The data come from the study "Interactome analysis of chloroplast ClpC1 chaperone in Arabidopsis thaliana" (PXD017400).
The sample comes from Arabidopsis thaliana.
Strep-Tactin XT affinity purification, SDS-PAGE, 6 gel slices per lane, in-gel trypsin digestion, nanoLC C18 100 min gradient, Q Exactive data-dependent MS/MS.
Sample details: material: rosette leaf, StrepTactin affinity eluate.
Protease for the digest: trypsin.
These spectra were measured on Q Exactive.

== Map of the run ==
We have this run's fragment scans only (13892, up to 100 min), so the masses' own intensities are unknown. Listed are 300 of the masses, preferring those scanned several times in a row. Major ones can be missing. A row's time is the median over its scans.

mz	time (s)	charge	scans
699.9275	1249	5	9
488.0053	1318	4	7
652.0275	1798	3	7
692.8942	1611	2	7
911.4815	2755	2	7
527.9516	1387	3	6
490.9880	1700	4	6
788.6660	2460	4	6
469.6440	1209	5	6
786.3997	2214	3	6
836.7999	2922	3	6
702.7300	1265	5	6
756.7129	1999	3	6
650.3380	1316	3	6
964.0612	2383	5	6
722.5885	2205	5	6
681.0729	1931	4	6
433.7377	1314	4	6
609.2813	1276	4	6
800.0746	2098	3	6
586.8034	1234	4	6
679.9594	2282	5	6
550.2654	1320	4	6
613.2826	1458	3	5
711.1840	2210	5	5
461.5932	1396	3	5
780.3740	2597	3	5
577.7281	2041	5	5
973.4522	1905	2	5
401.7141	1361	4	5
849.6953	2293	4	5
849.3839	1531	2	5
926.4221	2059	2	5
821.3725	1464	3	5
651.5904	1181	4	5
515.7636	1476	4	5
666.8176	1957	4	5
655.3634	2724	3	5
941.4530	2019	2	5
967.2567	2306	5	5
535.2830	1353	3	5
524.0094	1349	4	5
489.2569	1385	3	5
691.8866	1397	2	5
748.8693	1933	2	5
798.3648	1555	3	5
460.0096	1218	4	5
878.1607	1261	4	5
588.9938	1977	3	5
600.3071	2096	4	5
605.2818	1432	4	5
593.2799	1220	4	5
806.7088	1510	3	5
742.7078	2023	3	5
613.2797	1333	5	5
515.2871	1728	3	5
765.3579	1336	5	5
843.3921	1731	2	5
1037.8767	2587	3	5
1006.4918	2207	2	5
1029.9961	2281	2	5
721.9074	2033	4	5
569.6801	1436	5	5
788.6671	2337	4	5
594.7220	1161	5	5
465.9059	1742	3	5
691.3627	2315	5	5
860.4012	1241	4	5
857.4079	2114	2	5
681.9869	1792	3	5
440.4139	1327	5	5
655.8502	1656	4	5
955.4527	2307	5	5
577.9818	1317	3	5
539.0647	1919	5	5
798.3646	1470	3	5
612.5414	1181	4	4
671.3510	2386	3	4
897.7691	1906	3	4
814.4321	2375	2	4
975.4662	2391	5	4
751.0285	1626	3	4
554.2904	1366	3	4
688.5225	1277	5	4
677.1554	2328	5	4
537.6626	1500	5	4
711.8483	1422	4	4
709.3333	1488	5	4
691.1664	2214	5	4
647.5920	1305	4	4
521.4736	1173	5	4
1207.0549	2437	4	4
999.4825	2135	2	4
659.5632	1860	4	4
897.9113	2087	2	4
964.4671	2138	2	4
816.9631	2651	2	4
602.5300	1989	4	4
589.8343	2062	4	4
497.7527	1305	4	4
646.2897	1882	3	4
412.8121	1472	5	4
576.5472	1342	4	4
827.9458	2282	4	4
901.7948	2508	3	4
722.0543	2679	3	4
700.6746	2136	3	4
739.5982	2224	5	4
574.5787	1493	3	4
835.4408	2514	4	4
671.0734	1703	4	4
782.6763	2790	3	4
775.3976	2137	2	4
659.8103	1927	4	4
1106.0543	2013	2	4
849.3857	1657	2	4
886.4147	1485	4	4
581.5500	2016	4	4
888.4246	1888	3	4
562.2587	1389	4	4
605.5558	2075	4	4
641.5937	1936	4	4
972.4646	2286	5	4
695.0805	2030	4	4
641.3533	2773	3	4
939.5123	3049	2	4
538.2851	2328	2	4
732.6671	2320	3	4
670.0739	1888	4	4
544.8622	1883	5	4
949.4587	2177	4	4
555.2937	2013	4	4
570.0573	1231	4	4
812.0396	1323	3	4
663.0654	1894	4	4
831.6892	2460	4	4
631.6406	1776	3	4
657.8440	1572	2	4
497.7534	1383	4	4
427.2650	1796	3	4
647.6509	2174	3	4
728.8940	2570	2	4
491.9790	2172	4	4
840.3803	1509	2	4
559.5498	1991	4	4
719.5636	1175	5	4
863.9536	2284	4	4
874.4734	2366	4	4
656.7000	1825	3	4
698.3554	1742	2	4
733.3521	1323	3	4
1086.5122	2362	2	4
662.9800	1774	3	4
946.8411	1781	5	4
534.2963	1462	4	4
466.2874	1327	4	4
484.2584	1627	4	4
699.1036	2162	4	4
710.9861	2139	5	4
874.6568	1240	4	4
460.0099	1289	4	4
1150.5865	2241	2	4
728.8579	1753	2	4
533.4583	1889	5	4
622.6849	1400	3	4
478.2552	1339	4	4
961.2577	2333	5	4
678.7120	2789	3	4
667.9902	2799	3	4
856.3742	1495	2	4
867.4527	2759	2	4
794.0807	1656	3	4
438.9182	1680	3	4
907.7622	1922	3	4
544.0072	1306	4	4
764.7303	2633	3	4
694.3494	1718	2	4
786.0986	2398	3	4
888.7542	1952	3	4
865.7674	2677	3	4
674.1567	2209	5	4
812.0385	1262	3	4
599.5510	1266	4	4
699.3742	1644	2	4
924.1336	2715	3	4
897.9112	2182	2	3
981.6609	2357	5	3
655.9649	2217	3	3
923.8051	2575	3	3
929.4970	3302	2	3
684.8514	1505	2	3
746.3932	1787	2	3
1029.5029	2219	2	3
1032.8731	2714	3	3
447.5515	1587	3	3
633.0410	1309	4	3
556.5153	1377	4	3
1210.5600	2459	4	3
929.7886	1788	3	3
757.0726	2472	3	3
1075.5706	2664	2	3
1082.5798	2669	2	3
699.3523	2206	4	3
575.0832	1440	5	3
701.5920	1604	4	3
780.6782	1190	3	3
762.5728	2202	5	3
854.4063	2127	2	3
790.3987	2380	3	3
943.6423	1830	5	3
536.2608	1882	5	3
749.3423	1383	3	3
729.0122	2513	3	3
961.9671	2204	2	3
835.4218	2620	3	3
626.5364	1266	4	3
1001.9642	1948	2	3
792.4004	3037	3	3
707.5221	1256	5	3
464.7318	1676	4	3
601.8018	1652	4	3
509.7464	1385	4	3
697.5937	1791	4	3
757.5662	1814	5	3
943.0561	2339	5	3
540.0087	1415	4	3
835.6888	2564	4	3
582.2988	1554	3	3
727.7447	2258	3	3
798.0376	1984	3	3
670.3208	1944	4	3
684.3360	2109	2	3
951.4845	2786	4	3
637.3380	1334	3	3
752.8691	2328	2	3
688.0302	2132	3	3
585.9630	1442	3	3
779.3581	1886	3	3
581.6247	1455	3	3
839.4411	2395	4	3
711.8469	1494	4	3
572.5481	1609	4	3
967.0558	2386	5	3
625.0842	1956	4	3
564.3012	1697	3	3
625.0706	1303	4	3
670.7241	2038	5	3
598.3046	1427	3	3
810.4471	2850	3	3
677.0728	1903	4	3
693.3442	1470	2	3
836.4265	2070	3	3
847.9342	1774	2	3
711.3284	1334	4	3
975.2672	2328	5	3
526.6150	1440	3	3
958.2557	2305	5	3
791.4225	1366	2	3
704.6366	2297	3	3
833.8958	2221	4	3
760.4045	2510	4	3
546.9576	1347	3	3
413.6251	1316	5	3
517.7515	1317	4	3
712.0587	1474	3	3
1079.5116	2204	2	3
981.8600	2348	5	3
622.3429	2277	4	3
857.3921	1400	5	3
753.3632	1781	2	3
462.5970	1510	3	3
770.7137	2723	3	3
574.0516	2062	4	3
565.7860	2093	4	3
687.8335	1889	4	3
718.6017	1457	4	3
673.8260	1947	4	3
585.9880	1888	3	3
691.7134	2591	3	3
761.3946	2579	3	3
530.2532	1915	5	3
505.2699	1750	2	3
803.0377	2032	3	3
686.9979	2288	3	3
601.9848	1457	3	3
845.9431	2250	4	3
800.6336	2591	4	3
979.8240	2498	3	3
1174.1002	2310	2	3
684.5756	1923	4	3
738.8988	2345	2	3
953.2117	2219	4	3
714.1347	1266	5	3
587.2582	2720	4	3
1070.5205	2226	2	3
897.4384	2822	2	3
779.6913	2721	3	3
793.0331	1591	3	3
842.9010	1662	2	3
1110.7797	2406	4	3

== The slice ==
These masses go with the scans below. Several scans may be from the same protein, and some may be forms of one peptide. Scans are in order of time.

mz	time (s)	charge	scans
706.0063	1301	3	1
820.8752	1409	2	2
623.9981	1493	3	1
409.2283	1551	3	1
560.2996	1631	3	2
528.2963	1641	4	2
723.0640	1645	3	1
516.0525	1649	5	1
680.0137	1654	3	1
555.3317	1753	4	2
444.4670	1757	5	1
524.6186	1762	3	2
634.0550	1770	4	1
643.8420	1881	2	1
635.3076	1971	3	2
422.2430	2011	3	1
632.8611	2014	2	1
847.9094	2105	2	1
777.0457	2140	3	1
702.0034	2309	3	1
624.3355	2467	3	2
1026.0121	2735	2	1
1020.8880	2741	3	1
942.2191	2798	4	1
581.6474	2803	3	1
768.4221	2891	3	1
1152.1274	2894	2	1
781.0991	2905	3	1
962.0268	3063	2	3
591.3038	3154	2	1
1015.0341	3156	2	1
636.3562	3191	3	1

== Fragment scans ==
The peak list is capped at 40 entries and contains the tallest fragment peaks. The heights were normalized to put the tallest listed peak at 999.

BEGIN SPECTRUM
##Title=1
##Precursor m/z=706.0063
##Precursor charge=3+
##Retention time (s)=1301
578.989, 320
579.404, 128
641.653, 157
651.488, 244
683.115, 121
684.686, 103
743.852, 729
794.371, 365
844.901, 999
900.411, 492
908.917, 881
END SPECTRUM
Sequence: IWQTTPANPEENETSSRR - uncertain
Labelled peaks:
| m/z | ion |
|---|---|
| 743.85 | y13^2 |
| 794.37 | y14^2 |
| 844.90 | y15^2 |
| 908.92 | y16^2 |
| 900.41 | y16-17^2 |

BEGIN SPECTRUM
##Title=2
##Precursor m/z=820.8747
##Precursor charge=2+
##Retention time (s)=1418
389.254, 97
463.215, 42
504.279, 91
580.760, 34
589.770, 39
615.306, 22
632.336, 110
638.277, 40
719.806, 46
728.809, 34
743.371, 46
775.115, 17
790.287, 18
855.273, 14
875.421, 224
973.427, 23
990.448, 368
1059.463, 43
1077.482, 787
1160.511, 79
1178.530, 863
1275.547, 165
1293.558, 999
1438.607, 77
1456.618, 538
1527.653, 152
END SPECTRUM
Sequence: LAYTAHLEEDYC(cam)R - probable
Labelled peaks:
| m/z | ion |
|---|---|
| 1293.56 | y10 |
| 1456.62 | y11 |
| 728.81 | y11^2 |
| 1527.65 | y12 |
| 1275.55 | y10-18 |
| 638.28 | y10-18^2 |
| 1438.61 | y11-18 |
| 719.81 | y11-18^2 |

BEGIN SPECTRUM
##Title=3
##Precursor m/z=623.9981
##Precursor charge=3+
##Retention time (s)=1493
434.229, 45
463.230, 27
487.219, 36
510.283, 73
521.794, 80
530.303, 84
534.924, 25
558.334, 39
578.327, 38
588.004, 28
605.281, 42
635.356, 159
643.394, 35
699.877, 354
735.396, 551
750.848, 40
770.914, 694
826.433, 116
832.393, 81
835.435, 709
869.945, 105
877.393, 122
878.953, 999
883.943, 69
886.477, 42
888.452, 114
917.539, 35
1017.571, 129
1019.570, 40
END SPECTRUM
Sequence: LSEAAENLREQAAVNVR - secure
Labelled peaks:
| m/z | ion |
|---|---|
| 558.33 | y5 |
| 886.48 | y8 |
| 521.79 | y9^2 |
| 635.36 | y11^2 |
| 699.88 | y12^2 |
| 735.40 | y13^2 |
| 770.91 | y14^2 |
| 835.44 | y15^2 |
| 878.95 | y16^2 |
| 826.43 | y15-18^2 |
| 869.95 | y16-18^2 |

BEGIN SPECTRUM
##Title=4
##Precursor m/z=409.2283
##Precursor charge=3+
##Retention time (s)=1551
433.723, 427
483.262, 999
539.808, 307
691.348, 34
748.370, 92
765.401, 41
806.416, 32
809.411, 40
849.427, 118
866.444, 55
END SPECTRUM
Sequence: FLVTGDVYRR - probable
Labelled peaks:
| m/z | ion |
|---|---|
| 765.40 | y6 |
| 866.44 | y7 |
| 433.72 | y7^2 |
| 483.26 | y8^2 |
| 539.81 | y9^2 |
| 691.35 | y5-17 |
| 748.37 | y6-17 |
| 849.43 | y7-17 |

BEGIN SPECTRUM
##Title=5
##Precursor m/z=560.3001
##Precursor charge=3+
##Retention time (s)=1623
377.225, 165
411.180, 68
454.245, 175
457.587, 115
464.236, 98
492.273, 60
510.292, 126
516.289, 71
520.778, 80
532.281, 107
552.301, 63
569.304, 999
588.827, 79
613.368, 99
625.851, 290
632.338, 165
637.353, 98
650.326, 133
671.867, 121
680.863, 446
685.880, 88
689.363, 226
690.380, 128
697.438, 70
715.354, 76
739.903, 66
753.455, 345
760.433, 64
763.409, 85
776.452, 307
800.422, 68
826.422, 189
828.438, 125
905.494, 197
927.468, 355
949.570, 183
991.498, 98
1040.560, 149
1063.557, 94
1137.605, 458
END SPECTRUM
Sequence: EAVELPLTHHELYK - secure
Labelled peaks:
| m/z | ion |
|---|---|
| 552.30 | y4 |
| 689.36 | y5 |
| 826.42 | y6 |
| 927.47 | y7 |
| 464.24 | y7^2 |
| 1040.56 | y8 |
| 520.78 | y8^2 |
| 1137.61 | y9 |
| 569.30 | y9^2 |
| 625.85 | y10^2 |
| 690.38 | y11^2 |
| 739.90 | y12^2 |
| 411.18 | b4-18 |
| 715.35 | PLTHHE internal |

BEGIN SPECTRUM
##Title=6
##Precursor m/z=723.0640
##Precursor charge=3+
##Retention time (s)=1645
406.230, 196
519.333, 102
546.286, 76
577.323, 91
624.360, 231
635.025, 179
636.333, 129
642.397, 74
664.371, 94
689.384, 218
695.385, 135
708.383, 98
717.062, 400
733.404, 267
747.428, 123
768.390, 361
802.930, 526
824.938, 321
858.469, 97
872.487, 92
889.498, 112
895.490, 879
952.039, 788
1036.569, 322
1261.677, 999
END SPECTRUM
Sequence: TYLK(cam)TNKPQFQEIIASTK - probable
Labelled peaks:
| m/z | ion |
|---|---|
| 406.23 | y4 |
| 889.50 | y8 |
| 1036.57 | y9 |
| 1261.68 | y11 |
| 695.39 | y12^2 |
| 802.93 | y14^2 |
| 895.49 | y15^2 |
| 952.04 | y16^2 |
| 635.03 | y16^3 |
| 689.38 | y17^3 |
| 664.37 | b5 |
| 768.39 | b12^2 |
| 824.94 | b13^2 |
| 872.49 | y8-17 |
| 546.29 | b4-17 |
| 717.06 | prec-18^3 |

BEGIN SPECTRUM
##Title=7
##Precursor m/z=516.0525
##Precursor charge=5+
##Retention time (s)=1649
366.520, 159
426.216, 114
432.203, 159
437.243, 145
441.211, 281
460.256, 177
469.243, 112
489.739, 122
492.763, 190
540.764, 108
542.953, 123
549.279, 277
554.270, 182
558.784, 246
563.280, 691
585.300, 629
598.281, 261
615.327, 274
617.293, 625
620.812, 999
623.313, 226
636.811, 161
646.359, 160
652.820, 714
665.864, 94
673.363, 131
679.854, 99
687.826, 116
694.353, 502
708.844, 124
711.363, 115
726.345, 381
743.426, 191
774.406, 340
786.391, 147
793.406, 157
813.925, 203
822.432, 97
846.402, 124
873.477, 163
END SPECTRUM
Sequence: KEEGGRHSPFFAGYRPQFYM(ox)R - probable
Labelled peaks:
| m/z | ion |
|---|---|
| 617.29 | y9^2 |
| 652.82 | y10^2 |
| 726.35 | y11^2 |
| 441.21 | b8^2 |
| 489.74 | b9^2 |
| 563.28 | b10^2 |
| 636.81 | b11^2 |
| 620.81 | y10-64^2 |
| 432.20 | b8-18^2 |
| 554.27 | b10-18^2 |

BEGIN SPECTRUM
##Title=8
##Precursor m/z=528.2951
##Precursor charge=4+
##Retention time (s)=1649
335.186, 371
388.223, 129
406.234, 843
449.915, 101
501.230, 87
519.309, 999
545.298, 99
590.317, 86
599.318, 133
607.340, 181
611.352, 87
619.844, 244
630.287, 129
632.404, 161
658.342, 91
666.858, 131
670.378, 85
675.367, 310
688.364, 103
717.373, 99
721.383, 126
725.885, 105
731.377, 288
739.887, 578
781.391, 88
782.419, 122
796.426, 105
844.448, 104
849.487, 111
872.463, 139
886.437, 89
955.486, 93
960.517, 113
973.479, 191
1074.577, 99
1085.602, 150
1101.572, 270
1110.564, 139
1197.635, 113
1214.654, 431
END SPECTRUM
Relative to scan 6, this peptide measures about 57.02 Da lighter. The peaks in common include scan 6's y4. Shifted by that mass, divided by the ion's charge: scan 6's b5 to 607.34, b12^2 to 739.89, b13^2 to 796.43, y17^3 to 670.38.
Sequence: TYLKTNKPQFQEIIASTK - secure
Labelled peaks:
| m/z | ion |
|---|---|
| 335.19 | y3 |
| 406.23 | y4 |
| 519.31 | y5 |
| 632.40 | y6 |
| 670.38 | y17^3 |
| 607.34 | b5 |
| 721.38 | b6 |
| 849.49 | b7 |
| 1074.58 | b9 |
| 675.37 | b11^2 |
| 739.89 | b12^2 |
| 796.43 | b13^2 |
| 388.22 | y4-18 |
| 872.46 | y8-17 |
| 590.32 | b5-17 |
| 666.86 | b11-17^2 |
| 731.38 | b12-17^2 |
| 844.45 | b14-17^2 |
| 630.29 | PQFQE internal |

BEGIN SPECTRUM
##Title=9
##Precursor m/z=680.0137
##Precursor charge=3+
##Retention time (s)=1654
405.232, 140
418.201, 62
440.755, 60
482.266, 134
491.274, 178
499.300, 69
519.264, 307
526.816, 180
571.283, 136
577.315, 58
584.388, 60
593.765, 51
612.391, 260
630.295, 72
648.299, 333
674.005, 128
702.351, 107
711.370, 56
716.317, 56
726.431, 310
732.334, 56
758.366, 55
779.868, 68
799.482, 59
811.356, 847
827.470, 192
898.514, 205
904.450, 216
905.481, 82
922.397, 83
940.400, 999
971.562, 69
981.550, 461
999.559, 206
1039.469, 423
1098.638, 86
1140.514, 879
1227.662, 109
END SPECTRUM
Sequence: ARGITINTATVEYETENR - secure
Labelled peaks:
| m/z | ion |
|---|---|
| 418.20 | y3 |
| 648.30 | y5 |
| 811.36 | y6 |
| 940.40 | y7 |
| 1039.47 | y8 |
| 1140.51 | y9 |
| 499.30 | b5 |
| 612.39 | b6 |
| 726.43 | b7 |
| 827.47 | b8 |
| 898.51 | b9 |
| 999.56 | b10 |
| 1098.64 | b11 |
| 1227.66 | b12 |
| 630.30 | y5-18 |
| 922.40 | y7-18 |
| 482.27 | b5-17 |
| 405.23 | b8-18^2 |
| 440.76 | b9-18^2 |
| 981.55 | b10-18 |
| 491.27 | b10-18^2 |
| 584.39 | a6 |
| 799.48 | a8 |
| 971.56 | a10 |
| 674.01 | prec-18^3 |

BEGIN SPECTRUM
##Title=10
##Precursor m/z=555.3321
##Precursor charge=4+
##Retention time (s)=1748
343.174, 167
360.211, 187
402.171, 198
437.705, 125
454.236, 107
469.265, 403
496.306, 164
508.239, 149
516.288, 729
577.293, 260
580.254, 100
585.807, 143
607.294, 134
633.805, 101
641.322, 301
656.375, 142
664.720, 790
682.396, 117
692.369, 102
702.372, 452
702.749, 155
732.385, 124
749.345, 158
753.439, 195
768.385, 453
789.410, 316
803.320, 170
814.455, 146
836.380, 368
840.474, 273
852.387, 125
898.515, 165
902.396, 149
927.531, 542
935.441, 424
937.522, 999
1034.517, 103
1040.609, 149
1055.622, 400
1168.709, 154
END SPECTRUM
Sequence: ILSTINRELLKPSASVALHR - probable
Labelled peaks:
| m/z | ion |
|---|---|
| 496.31 | y4 |
| 682.40 | y6 |
| 753.44 | y7 |
| 840.47 | y8 |
| 937.52 | y9 |
| 469.27 | y9^2 |
| 664.72 | y18^3 |
| 927.53 | b8 |
| 1040.61 | b9 |

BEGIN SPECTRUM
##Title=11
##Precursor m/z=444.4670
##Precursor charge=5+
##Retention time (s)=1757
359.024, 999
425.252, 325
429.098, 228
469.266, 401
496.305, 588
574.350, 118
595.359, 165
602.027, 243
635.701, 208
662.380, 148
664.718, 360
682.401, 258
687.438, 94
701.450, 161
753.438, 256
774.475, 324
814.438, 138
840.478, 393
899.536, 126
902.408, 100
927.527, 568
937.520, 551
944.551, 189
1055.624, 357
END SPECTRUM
Same neutral mass as scan 10, at another charge and at about the same time. Recurring here: scan 10's b8, y4, y6, y7, y8, y9, y9^2 and y18^3.
Sequence: ILSTINRELLKPSASVALHR - secure
Labelled peaks:
| m/z | ion |
|---|---|
| 496.31 | y4 |
| 595.36 | y5 |
| 682.40 | y6 |
| 753.44 | y7 |
| 840.48 | y8 |
| 937.52 | y9 |
| 469.27 | y9^2 |
| 602.03 | y16^3 |
| 635.70 | y17^3 |
| 664.72 | y18^3 |
| 927.53 | b8 |
| 944.55 | y17-17^2 |
| 899.54 | a8 |

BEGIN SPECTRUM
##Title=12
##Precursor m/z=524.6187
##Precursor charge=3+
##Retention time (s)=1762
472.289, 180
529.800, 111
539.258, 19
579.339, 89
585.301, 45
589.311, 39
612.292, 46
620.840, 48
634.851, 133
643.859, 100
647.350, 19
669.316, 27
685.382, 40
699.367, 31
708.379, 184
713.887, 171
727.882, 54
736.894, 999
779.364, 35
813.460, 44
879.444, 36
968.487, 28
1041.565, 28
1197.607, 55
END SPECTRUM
Sequence: VGET(fo)VDLVGLRETR - probable
Labelled peaks:
| m/z | ion |
|---|---|
| 472.29 | y8^2 |
| 529.80 | y9^2 |
| 579.34 | y10^2 |
| 643.86 | y11^2 |
| 708.38 | y12^2 |
| 736.89 | y13^2 |
| 699.37 | b13^2 |
| 813.46 | y7-17 |
| 1041.57 | y9-17 |
| 634.85 | y11-18^2 |
| 727.88 | y13-18^2 |

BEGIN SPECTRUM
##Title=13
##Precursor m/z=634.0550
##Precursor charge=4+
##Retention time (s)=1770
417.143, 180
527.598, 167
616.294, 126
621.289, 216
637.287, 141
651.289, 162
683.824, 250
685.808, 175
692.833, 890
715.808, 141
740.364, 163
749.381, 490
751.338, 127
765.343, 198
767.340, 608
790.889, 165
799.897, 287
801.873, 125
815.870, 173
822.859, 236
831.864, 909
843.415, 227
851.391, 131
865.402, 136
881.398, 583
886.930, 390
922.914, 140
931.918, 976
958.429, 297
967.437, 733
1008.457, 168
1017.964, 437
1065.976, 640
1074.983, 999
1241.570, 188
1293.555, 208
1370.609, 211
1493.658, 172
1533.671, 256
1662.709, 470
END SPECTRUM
Sequence: GITINTATVEYETENRHYAHVD - probable
Labelled peaks:
| m/z | ion |
|---|---|
| 1241.57 | y10 |
| 621.29 | y10^2 |
| 1370.61 | y11 |
| 685.81 | y11^2 |
| 1533.67 | y12 |
| 767.34 | y12^2 |
| 1662.71 | y13 |
| 831.86 | y13^2 |
| 881.40 | y14^2 |
| 931.92 | y15^2 |
| 967.44 | y16^2 |
| 1017.96 | y17^2 |
| 1074.98 | y18^2 |
| 822.86 | y13-18^2 |
| 922.91 | y15-18^2 |
| 958.43 | y16-18^2 |
| 1065.98 | y18-18^2 |

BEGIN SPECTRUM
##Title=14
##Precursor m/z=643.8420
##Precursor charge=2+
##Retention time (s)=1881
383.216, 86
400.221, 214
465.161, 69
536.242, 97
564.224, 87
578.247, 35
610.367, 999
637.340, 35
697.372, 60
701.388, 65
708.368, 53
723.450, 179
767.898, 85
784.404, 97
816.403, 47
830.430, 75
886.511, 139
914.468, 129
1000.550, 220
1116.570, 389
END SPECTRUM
Sequence: AVDDYIPIPQR - probable
Labelled peaks:
| m/z | ion |
|---|---|
| 610.37 | y5 |
| 723.45 | y6 |
| 886.51 | y7 |
| 1116.57 | y9 |
| 564.22 | b5 |

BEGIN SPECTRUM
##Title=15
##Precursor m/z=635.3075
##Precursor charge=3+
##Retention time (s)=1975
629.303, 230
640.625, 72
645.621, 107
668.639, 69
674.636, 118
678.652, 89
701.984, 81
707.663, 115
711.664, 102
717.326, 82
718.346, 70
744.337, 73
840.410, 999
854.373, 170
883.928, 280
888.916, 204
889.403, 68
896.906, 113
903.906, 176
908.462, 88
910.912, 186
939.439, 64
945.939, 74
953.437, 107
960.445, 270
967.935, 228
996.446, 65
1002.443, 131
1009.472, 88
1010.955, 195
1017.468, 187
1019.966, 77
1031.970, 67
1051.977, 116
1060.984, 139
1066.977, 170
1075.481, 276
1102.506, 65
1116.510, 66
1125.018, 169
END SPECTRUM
Sequence: HSPFFAGYRPQFYMR - probable
Labelled peaks:
| m/z | ion |
|---|---|
| 840.41 | y13^2 |
| 883.93 | y14^2 |
| 744.34 | b7 |
| 718.35 | b12^2 |
| 889.40 | b8-18 |
| 629.30 | prec-18^3 |

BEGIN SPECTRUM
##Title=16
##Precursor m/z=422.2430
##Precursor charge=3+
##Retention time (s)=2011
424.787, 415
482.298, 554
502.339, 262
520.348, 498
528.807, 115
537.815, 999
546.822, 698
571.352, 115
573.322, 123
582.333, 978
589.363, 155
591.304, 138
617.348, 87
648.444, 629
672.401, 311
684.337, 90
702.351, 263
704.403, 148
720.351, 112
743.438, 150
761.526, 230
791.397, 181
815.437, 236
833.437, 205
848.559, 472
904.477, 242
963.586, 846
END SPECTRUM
Sequence: TAEDSLKFLLK - secure
Labelled peaks:
| m/z | ion |
|---|---|
| 520.35 | y4 |
| 648.44 | y5 |
| 761.53 | y6 |
| 848.56 | y7 |
| 424.79 | y7^2 |
| 963.59 | y8 |
| 482.30 | y8^2 |
| 546.82 | y9^2 |
| 582.33 | y10^2 |
| 502.34 | y4-18 |
| 537.82 | y9-18^2 |

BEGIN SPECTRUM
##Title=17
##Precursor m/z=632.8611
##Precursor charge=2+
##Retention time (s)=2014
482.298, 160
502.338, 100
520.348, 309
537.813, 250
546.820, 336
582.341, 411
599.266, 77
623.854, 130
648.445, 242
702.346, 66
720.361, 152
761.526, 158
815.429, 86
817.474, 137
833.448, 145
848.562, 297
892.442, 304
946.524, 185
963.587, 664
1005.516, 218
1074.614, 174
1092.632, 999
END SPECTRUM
The same neutral mass as scan 16, in a different charge state and at about the same time. Recurring here: that scan's y4, y5, y6, y7, y8, y8^2, y9^2 and y10^2.
Sequence: TAEDSLKFLLK - secure
Labelled peaks:
| m/z | ion |
|---|---|
| 520.35 | y4 |
| 648.45 | y5 |
| 761.53 | y6 |
| 848.56 | y7 |
| 963.59 | y8 |
| 482.30 | y8^2 |
| 1092.63 | y9 |
| 546.82 | y9^2 |
| 582.34 | y10^2 |
| 892.44 | b8 |
| 1005.52 | b9 |
| 502.34 | y4-18 |
| 1074.61 | y9-18 |
| 537.81 | y9-18^2 |
| 599.27 | b6-18 |
| 623.85 | prec-18^2 |

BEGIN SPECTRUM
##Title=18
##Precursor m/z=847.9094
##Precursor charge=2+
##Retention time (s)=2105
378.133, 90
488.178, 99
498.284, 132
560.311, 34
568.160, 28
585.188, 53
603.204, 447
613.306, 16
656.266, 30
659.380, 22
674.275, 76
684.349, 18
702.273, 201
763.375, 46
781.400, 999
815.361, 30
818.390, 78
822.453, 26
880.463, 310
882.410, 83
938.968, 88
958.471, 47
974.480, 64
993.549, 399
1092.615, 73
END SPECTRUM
Sequence: (pyro)-QNFDDVLVPADHVSR - secure
Labelled peaks:
| m/z | ion |
|---|---|
| 498.28 | y4 |
| 613.31 | y5 |
| 684.35 | y6 |
| 781.40 | y7 |
| 880.46 | y8 |
| 993.55 | y9 |
| 1092.62 | y10 |
| 488.18 | b4 |
| 603.20 | b5 |
| 702.27 | b6 |
| 815.36 | b7 |
| 585.19 | b5-18 |
| 674.28 | a6 |
| 378.13 | FDD internal |

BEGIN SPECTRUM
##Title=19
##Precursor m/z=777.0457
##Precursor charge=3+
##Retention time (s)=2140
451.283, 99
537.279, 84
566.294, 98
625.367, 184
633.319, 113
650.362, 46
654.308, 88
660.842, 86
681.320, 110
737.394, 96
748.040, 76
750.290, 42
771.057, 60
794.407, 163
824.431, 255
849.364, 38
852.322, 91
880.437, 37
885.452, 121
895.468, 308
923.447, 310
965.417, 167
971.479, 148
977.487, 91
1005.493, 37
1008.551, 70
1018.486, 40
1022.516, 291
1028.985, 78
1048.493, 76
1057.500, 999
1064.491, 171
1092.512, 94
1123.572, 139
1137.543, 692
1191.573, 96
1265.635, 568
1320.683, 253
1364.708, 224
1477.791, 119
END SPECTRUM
Sequence: SKGDGDYELVKDVEIDDYLR - secure
Labelled peaks:
| m/z | ion |
|---|---|
| 566.29 | y4 |
| 681.32 | y5 |
| 794.41 | y6 |
| 923.45 | y7 |
| 1022.52 | y8 |
| 1137.54 | y9 |
| 1265.64 | y10 |
| 633.32 | y10^2 |
| 1364.71 | y11 |
| 1477.79 | y12 |
| 885.45 | y14^2 |
| 971.48 | y16^2 |
| 1028.99 | y17^2 |
| 1057.50 | y18^2 |
| 965.42 | b9 |
| 1064.49 | b10 |
| 654.31 | b12^2 |
| 1005.49 | y8-17 |
| 1048.49 | y18-18^2 |
Probably co-isolated: KGVSGPVPNGPTLDIASSLYQAR [z=3] - y4 537.28, b7 625.37, y5 650.36, y6 737.39, y7 824.43, y8 895.47, y9 1008.55, y10 1123.57

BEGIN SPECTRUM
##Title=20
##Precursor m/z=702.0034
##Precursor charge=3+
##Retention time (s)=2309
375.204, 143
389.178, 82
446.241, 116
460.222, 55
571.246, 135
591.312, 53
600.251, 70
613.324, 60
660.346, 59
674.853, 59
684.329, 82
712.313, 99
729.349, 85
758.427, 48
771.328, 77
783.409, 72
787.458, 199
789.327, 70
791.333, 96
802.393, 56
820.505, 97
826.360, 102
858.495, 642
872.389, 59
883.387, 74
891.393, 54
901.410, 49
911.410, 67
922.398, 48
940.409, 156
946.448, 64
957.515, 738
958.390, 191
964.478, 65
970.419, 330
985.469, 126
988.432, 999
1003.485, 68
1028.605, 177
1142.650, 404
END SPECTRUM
Sequence: not identified

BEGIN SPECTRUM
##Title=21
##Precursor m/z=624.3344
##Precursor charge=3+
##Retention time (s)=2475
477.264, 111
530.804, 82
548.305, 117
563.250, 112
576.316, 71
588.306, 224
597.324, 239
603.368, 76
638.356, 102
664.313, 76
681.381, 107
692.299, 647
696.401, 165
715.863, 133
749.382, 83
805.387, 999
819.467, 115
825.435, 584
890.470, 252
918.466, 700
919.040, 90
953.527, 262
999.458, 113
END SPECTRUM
Sequence: (cam)-ARYDEIIKEVSSYLK - uncertain / ARYD(cam)EIIKEVSSYLK - outside chance / ARYDE(cam)IIKEVSSYLK - outside chance
The peaks do not settle the modification site.
Labelled peaks under the best match:
| m/z | ion |
|---|---|
| 597.32 | y5 |
| 825.44 | y7 |
| 953.53 | y8 |
| 477.26 | y8^2 |
| 692.30 | b5 |
| 805.39 | b6 |
| 918.47 | b7 |
| 588.31 | b9^2 |
| 715.86 | b12-18^2 |
| 890.47 | a7 |

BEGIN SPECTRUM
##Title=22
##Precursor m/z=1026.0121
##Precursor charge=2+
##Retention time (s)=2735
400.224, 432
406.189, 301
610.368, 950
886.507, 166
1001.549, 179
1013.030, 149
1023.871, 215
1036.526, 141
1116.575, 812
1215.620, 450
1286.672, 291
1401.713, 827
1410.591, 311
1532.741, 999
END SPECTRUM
Relative to scan 14, this peptide measures about 764.34 Da heavier. The peaks in common include that scan's y5, y7 and y9.
Sequence: IYELMDAVDDYIPIPQR - secure
Labelled peaks:
| m/z | ion |
|---|---|
| 400.22 | y3 |
| 610.37 | y5 |
| 886.51 | y7 |
| 1001.55 | y8 |
| 1116.58 | y9 |
| 1215.62 | y10 |
| 1286.67 | y11 |
| 1401.71 | y12 |
| 1532.74 | y13 |
| 406.19 | b3 |

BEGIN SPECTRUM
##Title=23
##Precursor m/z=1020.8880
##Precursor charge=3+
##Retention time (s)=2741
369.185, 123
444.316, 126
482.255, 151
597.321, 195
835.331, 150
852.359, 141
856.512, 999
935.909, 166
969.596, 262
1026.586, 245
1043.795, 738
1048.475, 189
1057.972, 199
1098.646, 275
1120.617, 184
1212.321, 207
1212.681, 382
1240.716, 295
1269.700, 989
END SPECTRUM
Sequence: LGDITIVKDAITPGSYFGNEIPDSIAIIK - probable
Labelled peaks:
| m/z | ion |
|---|---|
| 444.32 | y4 |
| 856.51 | y8 |
| 969.60 | y9 |
| 1098.65 | y10 |
| 1212.68 | y11 |
| 1269.70 | y12 |
| 1026.59 | b10 |
| 1240.72 | b12 |
| 482.26 | b5-18 |
| 597.32 | PDSIAI internal |

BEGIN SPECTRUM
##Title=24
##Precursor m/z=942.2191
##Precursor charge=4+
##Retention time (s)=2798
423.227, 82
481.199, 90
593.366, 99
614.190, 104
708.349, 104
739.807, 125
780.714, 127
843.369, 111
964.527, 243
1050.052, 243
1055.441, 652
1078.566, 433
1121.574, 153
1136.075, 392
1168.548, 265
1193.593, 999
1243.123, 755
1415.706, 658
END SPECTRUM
Sequence: ALDW(diox)GPGGGPDLIVDDGGDATLLIHEGVKAEEIFEK - outside chance
Labelled peaks:
| m/z | ion |
|---|---|
| 423.23 | y3 |
| 1415.71 | y12 |
| 708.35 | y12^2 |
| 1050.05 | y19^2 |
| 1078.57 | y20^2 |
| 1136.08 | y21^2 |
| 1193.59 | y22^2 |
| 1243.12 | y23^2 |
| 843.37 | b9 |
| 1055.44 | b11 |

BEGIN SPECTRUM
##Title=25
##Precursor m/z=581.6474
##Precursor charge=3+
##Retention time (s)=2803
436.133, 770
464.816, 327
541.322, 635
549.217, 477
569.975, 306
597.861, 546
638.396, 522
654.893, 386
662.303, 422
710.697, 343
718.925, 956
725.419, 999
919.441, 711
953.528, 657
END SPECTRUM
Sequence: (fo)-YDEIIKEVSSYLKK - probable
Labelled peaks:
| m/z | ion |
|---|---|
| 638.40 | y5 |
| 725.42 | y6 |
| 953.53 | y8 |
| 541.32 | y9^2 |
| 597.86 | y10^2 |
| 718.93 | y12^2 |
| 436.13 | b3 |
| 549.22 | b4 |
| 662.30 | b5 |
| 919.44 | b7 |

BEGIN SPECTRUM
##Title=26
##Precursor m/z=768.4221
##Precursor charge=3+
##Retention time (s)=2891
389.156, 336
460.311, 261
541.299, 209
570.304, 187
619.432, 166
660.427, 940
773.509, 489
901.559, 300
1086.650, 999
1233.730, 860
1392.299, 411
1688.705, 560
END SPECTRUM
Sequence: SSVDLPESVGVFGQQISLSLLK - probable
Labelled peaks:
| m/z | ion |
|---|---|
| 460.31 | y4 |
| 660.43 | y6 |
| 773.51 | y7 |
| 901.56 | y8 |
| 1086.65 | y10 |
| 1233.73 | y11 |

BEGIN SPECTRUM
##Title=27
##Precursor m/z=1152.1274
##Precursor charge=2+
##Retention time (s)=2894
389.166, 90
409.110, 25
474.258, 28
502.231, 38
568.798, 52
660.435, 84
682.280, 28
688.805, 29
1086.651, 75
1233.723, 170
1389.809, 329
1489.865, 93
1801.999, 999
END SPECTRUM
The same neutral mass as scan 26, at another charge and at about the same time. The peaks in common include that scan's y6, y10 and y11.
Sequence: SSVDLPESVGVFGQQISLSLLK - probable
Labelled peaks:
| m/z | ion |
|---|---|
| 660.44 | y6 |
| 1086.65 | y10 |
| 1233.72 | y11 |
| 1389.81 | y13 |
| 1802.00 | y17 |
| 389.17 | b4 |

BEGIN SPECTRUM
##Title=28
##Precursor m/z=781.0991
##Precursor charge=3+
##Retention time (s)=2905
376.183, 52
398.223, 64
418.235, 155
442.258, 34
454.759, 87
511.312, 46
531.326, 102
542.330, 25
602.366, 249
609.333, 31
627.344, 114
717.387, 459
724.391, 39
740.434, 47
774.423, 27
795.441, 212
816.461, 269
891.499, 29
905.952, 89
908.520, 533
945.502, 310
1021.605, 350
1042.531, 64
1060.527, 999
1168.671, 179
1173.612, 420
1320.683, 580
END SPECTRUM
Sequence: LAKENAPAIIFIDEVDAIATAR - secure
Labelled peaks:
| m/z | ion |
|---|---|
| 418.24 | y4 |
| 531.33 | y5 |
| 602.37 | y6 |
| 717.39 | y7 |
| 816.46 | y8 |
| 945.50 | y9 |
| 1060.53 | y10 |
| 1173.61 | y11 |
| 1320.68 | y12 |
| 442.26 | b4 |
| 627.34 | b6 |
| 724.39 | b7 |
| 795.44 | b8 |
| 398.22 | b8^2 |
| 908.52 | b9 |
| 454.76 | b9^2 |
| 1021.61 | b10 |
| 511.31 | b10^2 |
| 1168.67 | b11 |
| 1042.53 | y10-18 |
| 609.33 | b6-18 |
| 891.50 | b9-17 |
| 542.33 | PAIIF internal |

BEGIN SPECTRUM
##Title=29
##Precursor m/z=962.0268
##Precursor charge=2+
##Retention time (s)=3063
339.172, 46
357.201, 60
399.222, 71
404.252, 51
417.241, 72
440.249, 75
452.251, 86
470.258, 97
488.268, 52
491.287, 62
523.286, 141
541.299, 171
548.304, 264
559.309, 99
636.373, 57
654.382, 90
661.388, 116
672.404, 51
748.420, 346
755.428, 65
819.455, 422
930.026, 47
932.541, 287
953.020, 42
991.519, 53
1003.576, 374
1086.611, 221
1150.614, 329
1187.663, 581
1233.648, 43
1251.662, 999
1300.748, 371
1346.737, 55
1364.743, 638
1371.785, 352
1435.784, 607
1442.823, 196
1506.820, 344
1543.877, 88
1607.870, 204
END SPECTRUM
Sequence: TTLTAALTM(ox)ALASIGSSVAK - secure
Labelled peaks:
| m/z | ion |
|---|---|
| 404.25 | y4 |
| 491.29 | y5 |
| 548.30 | y6 |
| 661.39 | y7 |
| 748.42 | y8 |
| 819.46 | y9 |
| 932.54 | y10 |
| 1003.58 | y11 |
| 1150.61 | y12 |
| 1251.66 | y13 |
| 1364.74 | y14 |
| 1435.78 | y15 |
| 1506.82 | y16 |
| 1607.87 | y17 |
| 488.27 | b5 |
| 559.31 | b6 |
| 991.52 | b10 |
| 1086.61 | y12-64 |
| 1187.66 | y13-64 |
| 1233.65 | y13-18 |
| 1300.75 | y14-64 |
| 1346.74 | y14-18 |
| 1371.79 | y15-64 |
| 1442.82 | y16-64 |
| 1543.88 | y17-64 |
| 399.22 | b4-18 |
| 470.26 | b5-18 |
| 541.30 | b6-18 |
| 654.38 | b7-18 |
| 755.43 | b8-18 |
| 930.03 | prec-64^2 |
| 953.02 | prec-18^2 |

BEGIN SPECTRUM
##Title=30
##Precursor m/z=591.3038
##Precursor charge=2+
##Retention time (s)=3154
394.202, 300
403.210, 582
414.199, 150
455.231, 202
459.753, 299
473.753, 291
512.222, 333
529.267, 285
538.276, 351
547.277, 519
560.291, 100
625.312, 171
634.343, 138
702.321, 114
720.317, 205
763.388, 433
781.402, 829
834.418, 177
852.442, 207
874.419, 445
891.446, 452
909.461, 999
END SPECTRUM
Sequence: no peptide assigned

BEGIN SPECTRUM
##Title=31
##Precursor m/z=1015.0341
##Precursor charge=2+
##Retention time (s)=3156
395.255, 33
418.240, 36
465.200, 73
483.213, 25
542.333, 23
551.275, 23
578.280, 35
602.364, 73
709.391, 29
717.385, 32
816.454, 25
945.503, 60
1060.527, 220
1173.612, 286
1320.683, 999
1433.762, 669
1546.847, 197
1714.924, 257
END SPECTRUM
Relative to scan 28, the neutral mass is about 312.22 Da lighter. The peaks in common include scan 28's y4, y6, y7, y8, y9, y10, y11 and y12. Moved by the same mass: scan 28's b8 to 483.21 (b5 here), b10 to 709.39 (b7 here).
Sequence: ENAPAIIFIDEVDAIATAR - secure
Labelled peaks:
| m/z | ion |
|---|---|
| 418.24 | y4 |
| 602.36 | y6 |
| 717.39 | y7 |
| 816.45 | y8 |
| 945.50 | y9 |
| 1060.53 | y10 |
| 1173.61 | y11 |
| 1320.68 | y12 |
| 1433.76 | y13 |
| 1546.85 | y14 |
| 1714.92 | y16 |
| 483.21 | b5 |
| 709.39 | b7 |
| 542.33 | PAIIF internal |

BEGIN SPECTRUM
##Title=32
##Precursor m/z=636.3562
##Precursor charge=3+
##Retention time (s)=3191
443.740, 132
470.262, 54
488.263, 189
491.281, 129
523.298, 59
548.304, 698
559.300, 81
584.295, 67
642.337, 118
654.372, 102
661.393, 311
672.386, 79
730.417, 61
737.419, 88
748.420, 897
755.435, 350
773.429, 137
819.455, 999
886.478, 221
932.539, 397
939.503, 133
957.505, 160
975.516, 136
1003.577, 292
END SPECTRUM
Compared with scan 29, this peptide measures about 15.99 Da lighter. Recurring here: that scan's b6, y5, y6, y7, y8, y9, y10 and y11. Shifted by that mass: scan 29's b10 to 975.52.
Sequence: TTLTAALTMALASIGSSVAK - secure
Labelled peaks:
| m/z | ion |
|---|---|
| 491.28 | y5 |
| 548.30 | y6 |
| 661.39 | y7 |
| 748.42 | y8 |
| 819.46 | y9 |
| 932.54 | y10 |
| 1003.58 | y11 |
| 488.26 | b5 |
| 559.30 | b6 |
| 672.39 | b7 |
| 773.43 | b8 |
| 975.52 | b10 |
| 730.42 | y8-18 |
| 470.26 | b5-18 |
| 654.37 | b7-18 |
| 755.44 | b8-18 |
| 886.48 | b9-18 |
| 957.51 | b10-18 |

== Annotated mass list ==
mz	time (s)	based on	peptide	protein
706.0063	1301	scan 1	IWQTTPANPEENETSSRR (uncertain)	Serine-threonine kinase receptor-associated protein (Q9SSS7), if the peptide is right
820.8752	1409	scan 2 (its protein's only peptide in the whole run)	LAYTAHLEEDYC(cam)R	At3g02760 (rests on one peptide)
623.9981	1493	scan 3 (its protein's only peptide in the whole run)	LSEAAENLREQAAVNVR	Uncharacterized protein (A0A654E7L6) (rests on one peptide)
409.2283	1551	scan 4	FLVTGDVYRR	At3g58140
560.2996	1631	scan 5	EAVELPLTHHELYK	RPT3
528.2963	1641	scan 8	TYLKTNKPQFQEIIASTK	atpA
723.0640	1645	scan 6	TYLK(cam)TNKPQFQEIIASTK	atpA
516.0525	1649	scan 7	KEEGGRHSPFFAGYRPQFYM(ox)R	TUFA
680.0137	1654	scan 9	ARGITINTATVEYETENR	TUFA
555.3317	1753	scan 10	ILSTINRELLKPSASVALHR	RPT3
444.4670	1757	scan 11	ILSTINRELLKPSASVALHR	RPT3
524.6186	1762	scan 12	VGET(fo)VDLVGLRETR	TUFA
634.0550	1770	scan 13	GITINTATVEYETENRHYAHVD	TUFA
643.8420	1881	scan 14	AVDDYIPIPQR	TUFA
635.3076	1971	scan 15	HSPFFAGYRPQFYMR	TUFA
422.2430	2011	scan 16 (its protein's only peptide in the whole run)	TAEDSLKFLLK	SCPL29 (rests on one peptide)
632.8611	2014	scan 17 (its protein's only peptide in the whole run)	TAEDSLKFLLK	SCPL29 (rests on one peptide)
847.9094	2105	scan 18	(pyro)-QNFDDVLVPADHVSR	At3g58140
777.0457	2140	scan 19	SKGDGDYELVKDVEIDDYLR	At5g58330
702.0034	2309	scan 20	unassigned	-
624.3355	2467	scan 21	(cam)-ARYDEIIKEVSSYLK (uncertain)	A1, if the peptide is right
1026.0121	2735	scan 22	IYELMDAVDDYIPIPQR	TUFA
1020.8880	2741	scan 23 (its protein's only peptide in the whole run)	LGDITIVKDAITPGSYFGNEIPDSIAIIK	GGP1 (rests on one peptide)
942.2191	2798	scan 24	ALDW(diox)GPGGGPDLIVDDGGDATLLIHEGVKAEEIFEK (only a guess)	SAHH1, if the peptide is right
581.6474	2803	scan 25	(fo)-YDEIIKEVSSYLKK	A1
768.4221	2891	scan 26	SSVDLPESVGVFGQQISLSLLK	PAP3
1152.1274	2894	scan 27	SSVDLPESVGVFGQQISLSLLK	PAP3
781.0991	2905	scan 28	LAKENAPAIIFIDEVDAIATAR	RPT3
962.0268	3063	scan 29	TTLTAALTM(ox)ALASIGSSVAK	TUFA
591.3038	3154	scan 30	unassigned	-
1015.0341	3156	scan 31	ENAPAIIFIDEVDAIATAR	RPT3
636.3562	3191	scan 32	TTLTAALTMALASIGSSVAK	TUFA

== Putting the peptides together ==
- Scans 4 and 18: 2 peptides of Phenylalanine--tRNA ligase, chloroplastic/mitochondrial (At3g58140, Q94K73). These scans cover residues 130-144 and 177-186 of its 429 residues.
- Scans 5, 10, 11, 28 and 31: 4 peptides of 26S proteasome regulatory subunit 6B homolog (RPT3, Q9SEI4). These scans cover residues 105-124, 169-182 and 243-264 of its 408 residues.
- Scans 7, 9, 12, 13, 14, 15, 22, 29 and 32: 8 peptides of Elongation factor Tu, chloroplastic (TUFA, P17745). These scans cover residues 93-112, 125-148, 266-282, 316-329 and 391-411 of its 476 residues.